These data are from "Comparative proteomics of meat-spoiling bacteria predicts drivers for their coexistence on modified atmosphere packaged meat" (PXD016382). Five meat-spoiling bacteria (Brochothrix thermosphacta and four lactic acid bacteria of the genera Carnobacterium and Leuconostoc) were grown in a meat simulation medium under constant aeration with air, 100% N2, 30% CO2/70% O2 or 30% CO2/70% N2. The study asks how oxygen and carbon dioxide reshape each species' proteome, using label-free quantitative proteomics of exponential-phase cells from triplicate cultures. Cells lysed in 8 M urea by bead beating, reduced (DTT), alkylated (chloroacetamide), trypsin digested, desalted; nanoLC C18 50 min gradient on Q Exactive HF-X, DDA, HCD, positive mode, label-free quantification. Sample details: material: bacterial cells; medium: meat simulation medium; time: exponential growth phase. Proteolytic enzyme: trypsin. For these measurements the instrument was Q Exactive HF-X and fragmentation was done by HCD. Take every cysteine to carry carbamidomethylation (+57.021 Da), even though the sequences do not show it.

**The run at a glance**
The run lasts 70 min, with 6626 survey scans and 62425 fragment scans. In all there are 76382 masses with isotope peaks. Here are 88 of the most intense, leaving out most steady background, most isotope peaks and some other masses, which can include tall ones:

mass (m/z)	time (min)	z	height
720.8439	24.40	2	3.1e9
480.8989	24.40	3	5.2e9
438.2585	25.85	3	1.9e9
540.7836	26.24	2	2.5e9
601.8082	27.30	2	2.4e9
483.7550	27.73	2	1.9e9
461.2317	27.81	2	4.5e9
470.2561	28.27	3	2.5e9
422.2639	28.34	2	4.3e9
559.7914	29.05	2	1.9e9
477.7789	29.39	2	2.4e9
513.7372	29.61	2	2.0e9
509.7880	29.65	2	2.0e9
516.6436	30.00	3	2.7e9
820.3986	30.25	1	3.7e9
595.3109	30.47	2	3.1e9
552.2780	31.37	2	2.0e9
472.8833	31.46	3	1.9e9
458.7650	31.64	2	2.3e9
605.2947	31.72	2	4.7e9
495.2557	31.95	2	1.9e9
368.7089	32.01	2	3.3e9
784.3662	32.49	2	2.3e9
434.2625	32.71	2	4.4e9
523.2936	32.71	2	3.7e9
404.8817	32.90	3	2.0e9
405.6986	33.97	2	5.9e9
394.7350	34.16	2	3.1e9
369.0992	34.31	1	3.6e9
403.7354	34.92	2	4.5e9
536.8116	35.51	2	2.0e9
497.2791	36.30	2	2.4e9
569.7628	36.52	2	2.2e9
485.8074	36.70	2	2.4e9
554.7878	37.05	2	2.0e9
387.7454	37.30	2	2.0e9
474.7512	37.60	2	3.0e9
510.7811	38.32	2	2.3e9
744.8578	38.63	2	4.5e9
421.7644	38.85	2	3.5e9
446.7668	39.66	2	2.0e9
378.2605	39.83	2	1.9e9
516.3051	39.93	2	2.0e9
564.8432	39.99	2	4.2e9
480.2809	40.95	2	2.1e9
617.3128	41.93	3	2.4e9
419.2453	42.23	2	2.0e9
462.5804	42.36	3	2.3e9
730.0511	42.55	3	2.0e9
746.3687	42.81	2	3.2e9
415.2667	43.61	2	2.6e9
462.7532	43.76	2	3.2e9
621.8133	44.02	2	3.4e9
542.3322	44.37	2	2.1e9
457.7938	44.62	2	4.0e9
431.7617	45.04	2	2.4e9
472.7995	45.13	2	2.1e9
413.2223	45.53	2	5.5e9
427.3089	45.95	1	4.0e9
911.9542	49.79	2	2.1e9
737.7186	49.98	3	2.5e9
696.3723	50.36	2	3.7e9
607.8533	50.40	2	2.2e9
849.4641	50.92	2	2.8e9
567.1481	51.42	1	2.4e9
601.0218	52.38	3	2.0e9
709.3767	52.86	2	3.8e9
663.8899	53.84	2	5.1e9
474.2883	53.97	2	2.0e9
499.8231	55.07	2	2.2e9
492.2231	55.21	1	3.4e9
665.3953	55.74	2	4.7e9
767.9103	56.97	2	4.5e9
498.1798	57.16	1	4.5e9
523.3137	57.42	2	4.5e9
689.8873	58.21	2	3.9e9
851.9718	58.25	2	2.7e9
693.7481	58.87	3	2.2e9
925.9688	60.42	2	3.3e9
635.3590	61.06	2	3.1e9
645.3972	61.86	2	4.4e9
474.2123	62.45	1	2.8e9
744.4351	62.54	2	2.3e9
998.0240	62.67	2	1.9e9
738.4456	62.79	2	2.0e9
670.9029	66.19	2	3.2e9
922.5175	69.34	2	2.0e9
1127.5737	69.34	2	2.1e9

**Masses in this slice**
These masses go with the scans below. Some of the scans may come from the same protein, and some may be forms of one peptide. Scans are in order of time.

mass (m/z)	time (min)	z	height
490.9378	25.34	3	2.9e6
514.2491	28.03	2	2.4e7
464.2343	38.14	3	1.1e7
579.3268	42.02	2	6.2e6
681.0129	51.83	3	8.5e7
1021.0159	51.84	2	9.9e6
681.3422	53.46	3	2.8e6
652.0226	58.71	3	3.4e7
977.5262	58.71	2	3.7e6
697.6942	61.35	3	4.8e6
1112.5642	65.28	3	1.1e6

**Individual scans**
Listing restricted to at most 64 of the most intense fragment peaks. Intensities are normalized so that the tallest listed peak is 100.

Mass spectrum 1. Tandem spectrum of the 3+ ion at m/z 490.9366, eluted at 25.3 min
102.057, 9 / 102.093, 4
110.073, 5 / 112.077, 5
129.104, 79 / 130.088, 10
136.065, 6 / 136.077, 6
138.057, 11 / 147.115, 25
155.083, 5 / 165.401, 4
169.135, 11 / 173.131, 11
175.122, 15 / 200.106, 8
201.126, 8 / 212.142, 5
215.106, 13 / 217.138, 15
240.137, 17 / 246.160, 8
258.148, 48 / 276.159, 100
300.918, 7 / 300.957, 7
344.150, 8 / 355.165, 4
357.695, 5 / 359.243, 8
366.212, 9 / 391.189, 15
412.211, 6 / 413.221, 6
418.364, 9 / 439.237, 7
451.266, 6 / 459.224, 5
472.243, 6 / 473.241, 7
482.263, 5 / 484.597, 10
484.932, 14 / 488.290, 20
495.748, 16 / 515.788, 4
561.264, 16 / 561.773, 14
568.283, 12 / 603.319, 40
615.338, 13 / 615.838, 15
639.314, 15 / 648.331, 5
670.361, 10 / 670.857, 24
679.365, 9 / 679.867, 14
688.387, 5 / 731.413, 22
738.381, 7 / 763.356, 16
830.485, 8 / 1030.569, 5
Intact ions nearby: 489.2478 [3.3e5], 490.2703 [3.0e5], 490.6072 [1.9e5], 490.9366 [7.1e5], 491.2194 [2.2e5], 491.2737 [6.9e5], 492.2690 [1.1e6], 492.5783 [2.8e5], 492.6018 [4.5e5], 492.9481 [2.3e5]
Assignments: -
Assignment: unidentified

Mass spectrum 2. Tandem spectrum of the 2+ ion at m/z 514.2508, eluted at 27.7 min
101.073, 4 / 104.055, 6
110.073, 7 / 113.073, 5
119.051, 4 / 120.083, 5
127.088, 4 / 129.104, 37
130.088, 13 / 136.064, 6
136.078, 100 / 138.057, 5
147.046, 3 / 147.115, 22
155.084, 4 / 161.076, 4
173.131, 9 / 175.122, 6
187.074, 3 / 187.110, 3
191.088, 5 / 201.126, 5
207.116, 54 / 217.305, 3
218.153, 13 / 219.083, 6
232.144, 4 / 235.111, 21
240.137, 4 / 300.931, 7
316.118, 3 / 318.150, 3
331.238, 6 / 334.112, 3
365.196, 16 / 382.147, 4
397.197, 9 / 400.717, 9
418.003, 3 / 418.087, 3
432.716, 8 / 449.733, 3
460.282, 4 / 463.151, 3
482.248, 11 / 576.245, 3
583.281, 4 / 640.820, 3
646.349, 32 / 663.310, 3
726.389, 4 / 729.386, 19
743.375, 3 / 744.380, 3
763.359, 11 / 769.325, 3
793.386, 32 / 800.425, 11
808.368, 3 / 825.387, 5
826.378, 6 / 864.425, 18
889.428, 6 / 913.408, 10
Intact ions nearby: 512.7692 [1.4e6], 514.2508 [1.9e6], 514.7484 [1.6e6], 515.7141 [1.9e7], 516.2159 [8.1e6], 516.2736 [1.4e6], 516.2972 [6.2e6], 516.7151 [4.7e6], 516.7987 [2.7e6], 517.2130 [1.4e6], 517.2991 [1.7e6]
Assignments: Imm-Y = 136.08, a2+ = 207.12, y1-H2O+ = 129.10, y6+ = 646.35, y7+ = 793.39, y1+ = 147.12, b2+ = 235.11, y7-CH4SO+ = 729.39, y8+ = 864.43, y7-CH4SO++ = 365.20, y2+ = 218.15, y1-NH3+ = 130.09, p-CH4SO++ = 482.25, y8-CH4SO+ = 800.43, y8-CH4SO++ = 400.72, y7++ = 397.20, y8++ = 432.72, Imm-M = 104.06, int AM[+15.9949] = 219.08, y3+ = 331.24, int AM[+15.9949]-CO = 191.09, y2-NH3+ = 201.13, y4+ = 460.28, b3+ = 382.15, int GEE = 316.12, int M[+15.9949]GE = 334.11, int GE = 187.07, b3-CH4SO+ = 318.15
Assignment: YAM[+15.9949]GEEIAK
ID confidence: 99%
From: 3-oxoacyl-[acyl-carrier-protein] synthase 2 (fabF, A0AAW9K1L4)

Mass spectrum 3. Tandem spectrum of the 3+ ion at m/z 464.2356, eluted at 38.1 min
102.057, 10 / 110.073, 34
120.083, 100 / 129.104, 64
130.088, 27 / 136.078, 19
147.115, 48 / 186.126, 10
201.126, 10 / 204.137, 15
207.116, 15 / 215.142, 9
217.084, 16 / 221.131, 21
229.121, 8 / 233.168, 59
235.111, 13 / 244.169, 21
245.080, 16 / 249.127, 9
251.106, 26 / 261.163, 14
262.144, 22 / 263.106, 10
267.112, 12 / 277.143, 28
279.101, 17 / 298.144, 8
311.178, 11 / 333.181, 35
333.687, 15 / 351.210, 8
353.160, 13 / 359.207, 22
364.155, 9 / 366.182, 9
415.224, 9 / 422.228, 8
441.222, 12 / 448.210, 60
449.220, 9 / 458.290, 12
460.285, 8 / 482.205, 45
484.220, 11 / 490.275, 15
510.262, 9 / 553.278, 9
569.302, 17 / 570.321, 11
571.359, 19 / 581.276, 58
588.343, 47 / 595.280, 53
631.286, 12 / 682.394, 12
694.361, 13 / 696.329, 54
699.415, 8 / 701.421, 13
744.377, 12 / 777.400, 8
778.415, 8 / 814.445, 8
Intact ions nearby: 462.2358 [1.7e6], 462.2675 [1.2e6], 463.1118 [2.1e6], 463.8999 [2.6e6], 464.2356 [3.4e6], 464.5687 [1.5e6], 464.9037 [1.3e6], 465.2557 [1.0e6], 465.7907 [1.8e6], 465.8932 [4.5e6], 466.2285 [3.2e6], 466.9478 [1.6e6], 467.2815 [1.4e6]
Assignments: Imm-F = 120.08, y1-H2O+ = 129.10, y4+ = 448.21, b5+ = 581.28, y6+ = 696.33, y5+ = 595.28, y1+ = 147.12, b4+ = 482.21, y3+ = 333.18, Imm-H = 110.07, y1-NH3+ = 130.09, y2+ = 262.14, int TF-CO = 221.13, b6+ = 694.36, b3+ = 353.16, int FD-CO = 235.11, int HE = 267.11, int FD = 263.11, Imm-E = 102.06, int EV-CO = 201.13, y9-H2O++ = 510.26, int TFD = 364.16, int LT = 215.14, a5+ = 553.28, int TF = 249.13, int HEV = 366.18, int EV = 229.12, y5++ = 298.14, b7-H2O+ = 777.40
Assignment: SQHEVLTFDADK as its M+1 isotope
ID confidence: 90%
Competing matches: DRPDFIHYAEK (5%)
The evidence is split between these peptides.
From: FAD-dependent oxidoreductase (RAK27_10280, A0AAW9K4C9)

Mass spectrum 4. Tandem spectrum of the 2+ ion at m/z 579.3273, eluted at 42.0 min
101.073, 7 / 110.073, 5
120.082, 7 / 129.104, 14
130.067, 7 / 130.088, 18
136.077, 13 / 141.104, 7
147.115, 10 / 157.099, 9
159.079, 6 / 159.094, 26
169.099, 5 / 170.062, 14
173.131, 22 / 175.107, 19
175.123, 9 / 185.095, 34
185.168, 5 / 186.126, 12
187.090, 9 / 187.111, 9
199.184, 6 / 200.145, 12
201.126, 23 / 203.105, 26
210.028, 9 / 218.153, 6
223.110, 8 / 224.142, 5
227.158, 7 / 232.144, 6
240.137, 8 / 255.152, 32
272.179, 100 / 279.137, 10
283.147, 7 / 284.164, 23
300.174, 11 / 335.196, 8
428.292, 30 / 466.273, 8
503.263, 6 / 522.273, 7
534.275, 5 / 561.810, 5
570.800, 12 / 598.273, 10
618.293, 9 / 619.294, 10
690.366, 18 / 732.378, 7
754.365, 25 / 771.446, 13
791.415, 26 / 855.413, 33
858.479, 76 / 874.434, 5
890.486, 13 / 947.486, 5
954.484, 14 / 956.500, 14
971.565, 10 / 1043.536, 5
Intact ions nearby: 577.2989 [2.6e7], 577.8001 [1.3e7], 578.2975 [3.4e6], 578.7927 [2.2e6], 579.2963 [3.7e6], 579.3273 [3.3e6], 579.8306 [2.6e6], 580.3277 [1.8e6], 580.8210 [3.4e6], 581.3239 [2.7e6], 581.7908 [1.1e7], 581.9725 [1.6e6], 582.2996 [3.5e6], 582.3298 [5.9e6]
Assignments: a2+ = 272.18, y9+ = 858.48, y4+ = 428.29, Imm-W = 159.09, y2-NH3+ = 201.13, y1-NH3+ = 130.09, y1-H2O+ = 129.10, y8+ = 771.45, b2+ = 300.17, y10+ = 971.57, y1+ = 147.12, y2+ = 218.15
Assignment: WISGANTPLAK
ID confidence: 99%
From: Helix-turn-helix transcriptional regulator (RAK27_16630, A0AAW9JTU7)

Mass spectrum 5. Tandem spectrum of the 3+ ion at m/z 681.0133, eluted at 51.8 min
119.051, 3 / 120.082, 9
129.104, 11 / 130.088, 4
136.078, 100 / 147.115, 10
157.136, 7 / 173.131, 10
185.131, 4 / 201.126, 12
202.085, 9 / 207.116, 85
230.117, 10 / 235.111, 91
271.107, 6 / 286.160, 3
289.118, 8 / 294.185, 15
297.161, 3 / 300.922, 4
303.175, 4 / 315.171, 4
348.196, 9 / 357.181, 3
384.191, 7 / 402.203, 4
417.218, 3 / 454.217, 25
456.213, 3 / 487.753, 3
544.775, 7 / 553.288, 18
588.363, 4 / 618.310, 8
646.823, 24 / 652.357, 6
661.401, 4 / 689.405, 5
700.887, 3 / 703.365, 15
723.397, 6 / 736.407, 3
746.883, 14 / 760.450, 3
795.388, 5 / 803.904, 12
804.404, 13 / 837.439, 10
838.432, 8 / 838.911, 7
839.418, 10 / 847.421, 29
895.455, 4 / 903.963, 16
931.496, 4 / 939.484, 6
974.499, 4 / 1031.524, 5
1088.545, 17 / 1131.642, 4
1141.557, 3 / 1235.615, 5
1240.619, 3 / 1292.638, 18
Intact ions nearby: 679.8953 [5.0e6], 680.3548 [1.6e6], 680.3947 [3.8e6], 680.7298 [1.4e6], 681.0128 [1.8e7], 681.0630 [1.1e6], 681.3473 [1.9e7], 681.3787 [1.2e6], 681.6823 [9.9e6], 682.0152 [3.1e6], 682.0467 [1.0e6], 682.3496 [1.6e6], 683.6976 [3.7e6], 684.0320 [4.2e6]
Assignments: Imm-Y = 136.08, b2+ = 235.11, a2+ = 207.12, y16++ = 847.42, y3+ = 454.22, y12++ = 646.82, y4+ = 553.29, y12+ = 1292.64, y10+ = 1088.55, y17++ = 903.96, y2+ = 294.19, y13++ = 703.37, y14++ = 746.88, y15++ 13C = 804.40, y15++ = 803.90, int LS = 201.13, y1-H2O+ = 129.10, int LS-CO = 173.13, y1+ = 147.12, y7+ = 837.44, y16-NH3++ 13C = 839.42, Imm-F = 120.08, int SN = 202.09, b3+ = 348.20, y11++ = 618.31, int SNS = 289.12, y16-NH3++ = 838.91, int AL-CO = 157.14, y10++ = 544.78, int SNS-H2O = 271.11, y18++ = 939.48, y5+ = 652.36, y6+ = 723.40, y9+ = 1031.52, y11+ = 1235.62, y15-NH3++ = 795.39, int LSNS = 402.20, int AL = 185.13, y8+ = 974.50, int LSN = 315.17, y17-NH3++ = 895.46, y1-NH3+ = 130.09, int LSN-H2O = 297.16, b4-H2O+ = 417.22, y8++ = 487.75
Assignment: YALSNSLGFGGHNAVVCFK
ID confidence: 99%
From: 3-oxoacyl-[acyl-carrier-protein] synthase 2 (fabF, A0AAW9K1L4)

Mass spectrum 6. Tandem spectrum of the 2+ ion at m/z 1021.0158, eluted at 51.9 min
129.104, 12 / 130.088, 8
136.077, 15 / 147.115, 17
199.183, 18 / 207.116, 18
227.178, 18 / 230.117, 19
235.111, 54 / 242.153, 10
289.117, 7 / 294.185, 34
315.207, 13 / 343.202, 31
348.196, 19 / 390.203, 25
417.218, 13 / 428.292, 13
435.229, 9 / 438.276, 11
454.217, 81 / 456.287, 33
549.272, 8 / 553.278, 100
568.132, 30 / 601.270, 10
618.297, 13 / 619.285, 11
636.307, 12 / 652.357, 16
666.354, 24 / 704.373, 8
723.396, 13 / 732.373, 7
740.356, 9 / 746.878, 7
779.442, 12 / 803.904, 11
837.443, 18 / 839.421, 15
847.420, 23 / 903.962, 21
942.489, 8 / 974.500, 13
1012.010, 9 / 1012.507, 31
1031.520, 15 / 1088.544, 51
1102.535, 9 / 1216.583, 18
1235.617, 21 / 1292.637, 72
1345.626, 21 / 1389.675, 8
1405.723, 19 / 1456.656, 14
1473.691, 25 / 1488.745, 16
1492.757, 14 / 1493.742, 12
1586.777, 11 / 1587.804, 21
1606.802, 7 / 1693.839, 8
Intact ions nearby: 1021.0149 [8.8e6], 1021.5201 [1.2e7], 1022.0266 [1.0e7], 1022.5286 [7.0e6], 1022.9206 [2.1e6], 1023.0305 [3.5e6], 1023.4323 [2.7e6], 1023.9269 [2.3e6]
Same neutral mass as scan 5, in a different charge state and at about the same time. Shared peaks include that scan's y9+, y10+, y11+, y12+, y14++, y15++, y16++ and y17++.
Assignments: y3+ = 454.22, y12+ = 1292.64, b2+ = 235.11, y10+ = 1088.54, y2+ = 294.19, p-NH3++ = 1012.51, y16++ = 847.42, y17++ = 903.96, b16+ = 1587.80, y11+ = 1235.62, y13+ = 1405.72, b3+ = 348.20, a2+ = 207.12, y7+ = 837.44, y1+ = 147.12, y5+ = 652.36, b15+ = 1488.75, Imm-Y = 136.08, y9+ = 1031.52, y14+ = 1492.76, y8+ = 974.50, y6+ = 723.40, b6-H2O+ = 618.30, b4-H2O+ = 417.22, b6+ = 636.31, y1-H2O+ = 129.10, b6-NH3+ = 619.29, y15++ = 803.90, b4+ = 435.23, p-H2O++ = 1012.01, b14+ = 1389.68, b5+ = 549.27, y1-NH3+ = 130.09, y16+ = 1693.84, int SNS = 289.12, y14++ = 746.88, y15+ = 1606.80
Assignment: YALSNSLGFGGHNAVVCFK
ID confidence: 99%
From: 3-oxoacyl-[acyl-carrier-protein] synthase 2 (fabF, A0AAW9K1L4)
Probably co-isolated: ILTGAIQENCYLIYNEK, charge 2, m/z 1021.53; its peaks: b2+ = 227.18, y3+ = 390.20, b5+ = 456.29, y5+ = 666.35, y6+ = 779.44, y8+ = 1102.54, y9+ = 1216.58, y10+ = 1345.63, y11+ = 1473.69, y12+ = 1586.78

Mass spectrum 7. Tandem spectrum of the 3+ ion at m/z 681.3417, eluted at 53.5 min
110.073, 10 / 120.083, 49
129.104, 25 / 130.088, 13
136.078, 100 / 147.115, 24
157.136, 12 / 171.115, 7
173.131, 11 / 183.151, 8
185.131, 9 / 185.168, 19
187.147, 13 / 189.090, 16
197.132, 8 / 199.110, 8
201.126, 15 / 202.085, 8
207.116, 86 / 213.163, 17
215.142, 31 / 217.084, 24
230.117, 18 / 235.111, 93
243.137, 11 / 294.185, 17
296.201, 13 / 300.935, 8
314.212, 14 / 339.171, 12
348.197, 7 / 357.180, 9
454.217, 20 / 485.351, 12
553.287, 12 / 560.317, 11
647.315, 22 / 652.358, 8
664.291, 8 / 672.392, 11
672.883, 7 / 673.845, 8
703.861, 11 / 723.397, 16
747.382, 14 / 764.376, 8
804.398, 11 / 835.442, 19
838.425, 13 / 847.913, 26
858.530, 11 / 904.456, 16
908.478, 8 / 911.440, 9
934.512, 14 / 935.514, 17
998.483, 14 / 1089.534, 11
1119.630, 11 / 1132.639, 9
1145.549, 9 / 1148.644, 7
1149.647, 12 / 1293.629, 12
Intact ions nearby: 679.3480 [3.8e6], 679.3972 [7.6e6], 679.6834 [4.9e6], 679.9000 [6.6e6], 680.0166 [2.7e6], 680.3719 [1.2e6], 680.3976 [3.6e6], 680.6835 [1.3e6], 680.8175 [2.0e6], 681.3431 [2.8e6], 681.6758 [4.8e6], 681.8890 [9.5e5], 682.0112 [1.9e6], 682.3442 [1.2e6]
Against scan 5, the neutral mass is about 0.99 Da heavier. Recurring here: scan 5's b2+, b3+, y1+, y2+, y3+, y4+, y5+ and y6+. Moved by the same mass, divided by the ion's charge: that scan's y7+ to 838.43, y10+ to 1089.53, y12+ to 1293.63, y12++ to 647.32, y13++ to 703.86.
Assignments: Imm-Y = 136.08, b2+ = 235.11, a2+ = 207.12, Imm-F = 120.08, y16++ = 847.91, y1-H2O+ = 129.10, y1+ = 147.12, y12++ = 647.32, y3+ = 454.22, y2+ = 294.19, y6+ = 723.40, y17++ = 904.46, int LS = 201.13, y14++ = 747.38, y7+ = 838.43, y1-NH3+ = 130.09, y12+ = 1293.63, y4+ = 553.29, int AL-CO = 157.14, y10+ = 1089.53, y15++ = 804.40, y13++ = 703.86, int LS-CO = 173.13, Imm-H = 110.07, int AL = 185.13, y5+ = 652.36, int SN = 202.09, b3+ = 348.20, int LG = 171.12
Assignment: YALSNSLGFGGHN[+0.9840]AVVCFK
ID confidence: 99%
From: 3-oxoacyl-[acyl-carrier-protein] synthase 2 (fabF, A0AAW9K1L4)

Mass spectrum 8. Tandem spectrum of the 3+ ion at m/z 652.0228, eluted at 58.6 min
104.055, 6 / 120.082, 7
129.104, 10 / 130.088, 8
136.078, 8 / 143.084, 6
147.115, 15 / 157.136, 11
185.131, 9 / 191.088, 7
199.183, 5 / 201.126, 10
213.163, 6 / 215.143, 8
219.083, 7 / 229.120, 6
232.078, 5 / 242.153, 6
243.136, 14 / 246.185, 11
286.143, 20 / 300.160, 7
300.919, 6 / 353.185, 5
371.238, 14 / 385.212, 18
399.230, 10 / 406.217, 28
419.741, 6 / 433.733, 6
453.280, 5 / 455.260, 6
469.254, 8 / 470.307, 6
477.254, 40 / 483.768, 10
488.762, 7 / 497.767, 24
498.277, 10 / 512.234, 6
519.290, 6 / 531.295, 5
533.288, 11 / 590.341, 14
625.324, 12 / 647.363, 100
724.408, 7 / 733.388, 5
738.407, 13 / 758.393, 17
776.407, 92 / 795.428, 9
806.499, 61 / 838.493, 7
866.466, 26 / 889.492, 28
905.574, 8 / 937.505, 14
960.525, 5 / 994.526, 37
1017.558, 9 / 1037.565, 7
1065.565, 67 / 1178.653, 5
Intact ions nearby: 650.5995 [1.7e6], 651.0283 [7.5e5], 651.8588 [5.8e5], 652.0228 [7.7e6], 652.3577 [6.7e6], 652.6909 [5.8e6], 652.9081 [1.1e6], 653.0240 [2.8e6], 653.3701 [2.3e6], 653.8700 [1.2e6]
Assignments: y6+ = 647.36, y7+ = 776.41, b12+ = 1065.57, y4+ = 477.25, b11+ = 994.53, y8+ = 889.49, y3+ = 406.22, b9+ = 866.47, b11++ = 497.77, y7-H2O+ = 758.39, y1+ = 147.12, b10+ = 937.51, y5+ = 590.34, int IE = 243.14, b7+ = 738.41, b6+ = 625.32, b12++ = 533.29, int AI-CO = 157.14, y2+ = 246.19, y1-H2O+ = 129.10, y10+ = 1017.56, int AI = 185.13, b8+ = 795.43, int IE-CO = 215.14, y1-NH3+ = 130.09, b10++ = 469.25, a2+ = 191.09, int IEG = 300.16, b11-H2O++ = 488.76, a12+ = 1037.57, b2+ = 219.08, int LGA = 242.15, Imm-M = 104.06, b5+ = 512.23, int AA = 143.08, b9++ = 433.73, b13+ = 1178.65, y9+ = 960.53, int AC = 232.08
Assignment: SMVGHLLGAAGAIEGIACVK
ID confidence: 99%
From: 3-oxoacyl-[acyl-carrier-protein] synthase 2 (fabF, A0AAW9K1L4)

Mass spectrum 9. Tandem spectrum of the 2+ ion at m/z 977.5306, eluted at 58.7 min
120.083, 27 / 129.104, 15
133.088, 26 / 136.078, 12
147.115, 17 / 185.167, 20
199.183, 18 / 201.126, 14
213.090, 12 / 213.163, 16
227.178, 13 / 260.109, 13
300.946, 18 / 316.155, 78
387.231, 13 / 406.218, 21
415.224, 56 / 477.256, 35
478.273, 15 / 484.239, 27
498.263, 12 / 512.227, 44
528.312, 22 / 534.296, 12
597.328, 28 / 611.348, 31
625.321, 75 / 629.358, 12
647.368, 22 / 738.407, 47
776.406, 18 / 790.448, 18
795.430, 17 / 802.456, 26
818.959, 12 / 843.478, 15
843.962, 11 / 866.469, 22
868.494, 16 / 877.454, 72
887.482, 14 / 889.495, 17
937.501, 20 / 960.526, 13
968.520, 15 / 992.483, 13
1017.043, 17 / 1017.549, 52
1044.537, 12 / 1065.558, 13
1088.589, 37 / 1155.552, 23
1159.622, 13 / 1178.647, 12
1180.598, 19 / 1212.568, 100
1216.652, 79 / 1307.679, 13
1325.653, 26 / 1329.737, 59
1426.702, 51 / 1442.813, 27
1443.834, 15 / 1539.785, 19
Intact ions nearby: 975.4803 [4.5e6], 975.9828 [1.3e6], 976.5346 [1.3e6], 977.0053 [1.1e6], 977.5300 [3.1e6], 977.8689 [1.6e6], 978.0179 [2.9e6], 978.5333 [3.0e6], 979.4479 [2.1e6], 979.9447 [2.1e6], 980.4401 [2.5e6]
The same neutral mass as scan 8, at another charge and at about the same time. Recurring here: that scan's y1+, y3+, y4+, y6+, y7+, y8+, y9+ and y10+.
Assignments: y13+ = 1216.65, b6+ = 625.32, y14+ = 1329.74, y10+ = 1017.55, b7+ = 738.41, b5+ = 512.23, y11+ = 1088.59, y4+ = 477.26, a6+ = 597.33, a5+ = 484.24, y15+ = 1442.81, b9+ = 866.47, y6+ = 647.37, y3+ = 406.22, b10+ = 937.50, y7+ = 776.41, y16++ = 790.45, int LL-CO = 199.18, y8+ = 889.50, b8+ = 795.43, y1+ = 147.12, y18++ = 868.49, y1-H2O+ = 129.10, p-H2O++ = 968.52, y12+ = 1159.62, y9+ = 960.53, int CV = 260.11, b12+ = 1065.56, b14+ = 1307.68, int LL = 227.18, y17++ = 818.96, b13+ = 1178.65
Assignment: SMVGHLLGAAGAIEGIACVK
ID confidence: 99%
From: 3-oxoacyl-[acyl-carrier-protein] synthase 2 (fabF, A0AAW9K1L4)
Probably co-isolated: SDLVITIGYDPIEYEAR, charge 2, m/z 977.51; its peaks: b3+ = 316.16, b4+ = 415.22, b5+ = 528.31, b6+ = 629.36, y7+ = 877.45, y8+ = 992.48, y9+ = 1155.55, y10+ = 1212.57, y11+ = 1325.65, y12+ = 1426.70, y13+ = 1539.79

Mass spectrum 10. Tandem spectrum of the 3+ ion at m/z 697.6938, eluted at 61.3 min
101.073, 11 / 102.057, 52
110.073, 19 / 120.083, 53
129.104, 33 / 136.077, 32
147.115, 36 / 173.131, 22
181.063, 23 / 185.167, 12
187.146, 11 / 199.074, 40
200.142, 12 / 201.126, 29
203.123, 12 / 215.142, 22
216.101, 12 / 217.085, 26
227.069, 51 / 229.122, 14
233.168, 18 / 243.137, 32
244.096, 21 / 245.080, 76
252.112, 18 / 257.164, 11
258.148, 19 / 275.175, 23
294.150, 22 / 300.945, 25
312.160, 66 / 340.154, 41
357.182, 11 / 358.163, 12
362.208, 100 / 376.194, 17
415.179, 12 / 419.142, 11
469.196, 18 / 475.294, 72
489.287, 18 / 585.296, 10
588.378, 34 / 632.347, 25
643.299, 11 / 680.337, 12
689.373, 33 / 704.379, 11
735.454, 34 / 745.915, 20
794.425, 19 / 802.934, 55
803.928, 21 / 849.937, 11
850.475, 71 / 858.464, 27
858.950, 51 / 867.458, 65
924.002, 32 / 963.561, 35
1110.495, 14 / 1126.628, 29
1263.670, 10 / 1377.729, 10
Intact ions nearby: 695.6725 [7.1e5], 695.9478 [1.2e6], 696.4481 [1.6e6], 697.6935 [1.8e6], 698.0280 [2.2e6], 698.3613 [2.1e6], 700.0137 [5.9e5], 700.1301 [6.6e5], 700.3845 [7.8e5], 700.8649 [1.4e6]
Assignments: y3+ = 362.21, b2+ = 245.08, y4+ = 475.29, y7+ = 850.48, y14++ = 867.46, y13++ = 802.93, Imm-F = 120.08, a1+ = 102.06, y14-NH3++ = 858.95, b2-H2O+ = 227.07, b3-H2O+ = 340.15, y1+ = 147.12, y8+ = 963.56, y6+ = 735.45, y5+ = 588.38, y11++ = 689.37, y1-H2O+ = 129.10, int IE = 243.14, y15++ = 924.00, Imm-Y = 136.08, y9+ = 1126.63, int IS = 201.13, a2+ = 217.09, y10++ = 632.35, y2+ = 275.18, int IE-CO = 215.14, int IS-CO = 173.13, int EN = 244.10, y12++ = 745.92, Imm-H = 110.07, y13-NH3++ = 794.43, y2-NH3+ = 258.15, b4-H2O+ = 469.20, int NH = 252.11, int IDF = 376.19, b9-H2O+ = 1110.50, int DI = 229.12, int SQ = 216.10, int NHY = 415.18, b3+ = 358.16, y2-H2O+ = 257.16, int IEN = 357.18, Imm-Q = 101.07, y11+ = 1377.73
Assignment: EDIENINHYIDFIISQK
ID confidence: 99%
From: Helix-turn-helix transcriptional regulator (RAK27_16630, A0AAW9JTU7)

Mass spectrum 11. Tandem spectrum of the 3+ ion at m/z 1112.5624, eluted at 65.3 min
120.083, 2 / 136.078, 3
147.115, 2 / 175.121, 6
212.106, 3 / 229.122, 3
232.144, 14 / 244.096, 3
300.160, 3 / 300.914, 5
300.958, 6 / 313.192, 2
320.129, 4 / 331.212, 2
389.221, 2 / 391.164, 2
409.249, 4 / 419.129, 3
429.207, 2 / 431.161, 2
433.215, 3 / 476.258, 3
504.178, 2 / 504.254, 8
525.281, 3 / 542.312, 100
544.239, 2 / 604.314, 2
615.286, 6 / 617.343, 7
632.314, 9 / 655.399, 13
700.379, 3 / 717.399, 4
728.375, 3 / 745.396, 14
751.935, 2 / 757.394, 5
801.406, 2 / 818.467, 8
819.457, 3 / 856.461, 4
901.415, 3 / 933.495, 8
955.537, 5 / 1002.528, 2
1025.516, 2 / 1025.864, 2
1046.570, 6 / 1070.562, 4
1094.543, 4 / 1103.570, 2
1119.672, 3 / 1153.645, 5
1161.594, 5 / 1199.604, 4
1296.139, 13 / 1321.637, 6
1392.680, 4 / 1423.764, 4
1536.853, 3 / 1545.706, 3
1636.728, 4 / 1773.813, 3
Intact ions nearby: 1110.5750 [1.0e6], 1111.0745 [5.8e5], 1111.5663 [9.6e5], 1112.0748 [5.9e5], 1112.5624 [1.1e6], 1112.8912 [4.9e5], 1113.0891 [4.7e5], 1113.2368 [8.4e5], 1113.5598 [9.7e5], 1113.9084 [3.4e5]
Assignments: y5+ = 542.31, b7+ = 745.40, y2+ = 232.14, y6+ = 655.40, y23++ = 1296.14, b6+ = 632.31, y8+ = 933.50, y7+ = 818.47, b6-NH3+ = 615.29, y11+ = 1321.64, y9+ = 1046.57, y1+ = 175.12, b11+ = 1153.65, y10+ = 1161.59, int DGF = 320.13, a7+ = 717.40, y14+ = 1636.73, int LPPT = 409.25, y12+ = 1392.68, b7-NH3+ = 728.38, int DGFL = 433.22, int PN = 212.11, Imm-Y = 136.08, int QD = 244.10, y5-NH3+ = 525.28, int DL = 229.12, a6+ = 604.31, Imm-F = 120.08, b3+ = 313.19, y3+ = 331.21
Assignment: ALQDGFLPPTIGYQVVDEACDLDYIPNVGR
ID confidence: 99%
From: 3-oxoacyl-[acyl-carrier-protein] synthase 2 (fabF, A0AAW9K1L4)

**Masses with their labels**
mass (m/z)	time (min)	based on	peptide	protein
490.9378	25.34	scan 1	unlabelled	-
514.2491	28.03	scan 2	YAM[+15.9949]GEEIAK	fabF
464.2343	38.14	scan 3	SQHEVLTFDADK as its M+1 isotope	FAD-dependent oxidoreductase (A0AAW9K4C9)
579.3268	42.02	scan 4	WISGANTPLAK	Helix-turn-helix transcriptional regulator (A0AAW9JTU7)
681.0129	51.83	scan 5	YALSNSLGFGGHNAVVCFK	fabF
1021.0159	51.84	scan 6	YALSNSLGFGGHNAVVCFK	fabF
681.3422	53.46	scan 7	YALSNSLGFGGHN[+0.9840]AVVCFK	fabF
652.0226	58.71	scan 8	SMVGHLLGAAGAIEGIACVK	fabF
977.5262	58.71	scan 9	SMVGHLLGAAGAIEGIACVK	fabF
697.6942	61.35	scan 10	EDIENINHYIDFIISQK	Helix-turn-helix transcriptional regulator (A0AAW9JTU7)
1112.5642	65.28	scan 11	ALQDGFLPPTIGYQVVDEACDLDYIPNVGR	fabF

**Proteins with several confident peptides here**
- Scans 2, 5, 6, 7, 8, 9 and 11: 4 peptides of 3-oxoacyl-[acyl-carrier-protein] synthase 2 (fabF, A0AAW9K1L4). These scans cover residues 318-326, 335-384 and 391-409 of its 414 residues.
- Scans 4 and 10: 2 peptides of Helix-turn-helix transcriptional regulator (RAK27_16630, A0AAW9JTU7). These scans cover residues 39-49 and 98-114 of its 118 residues.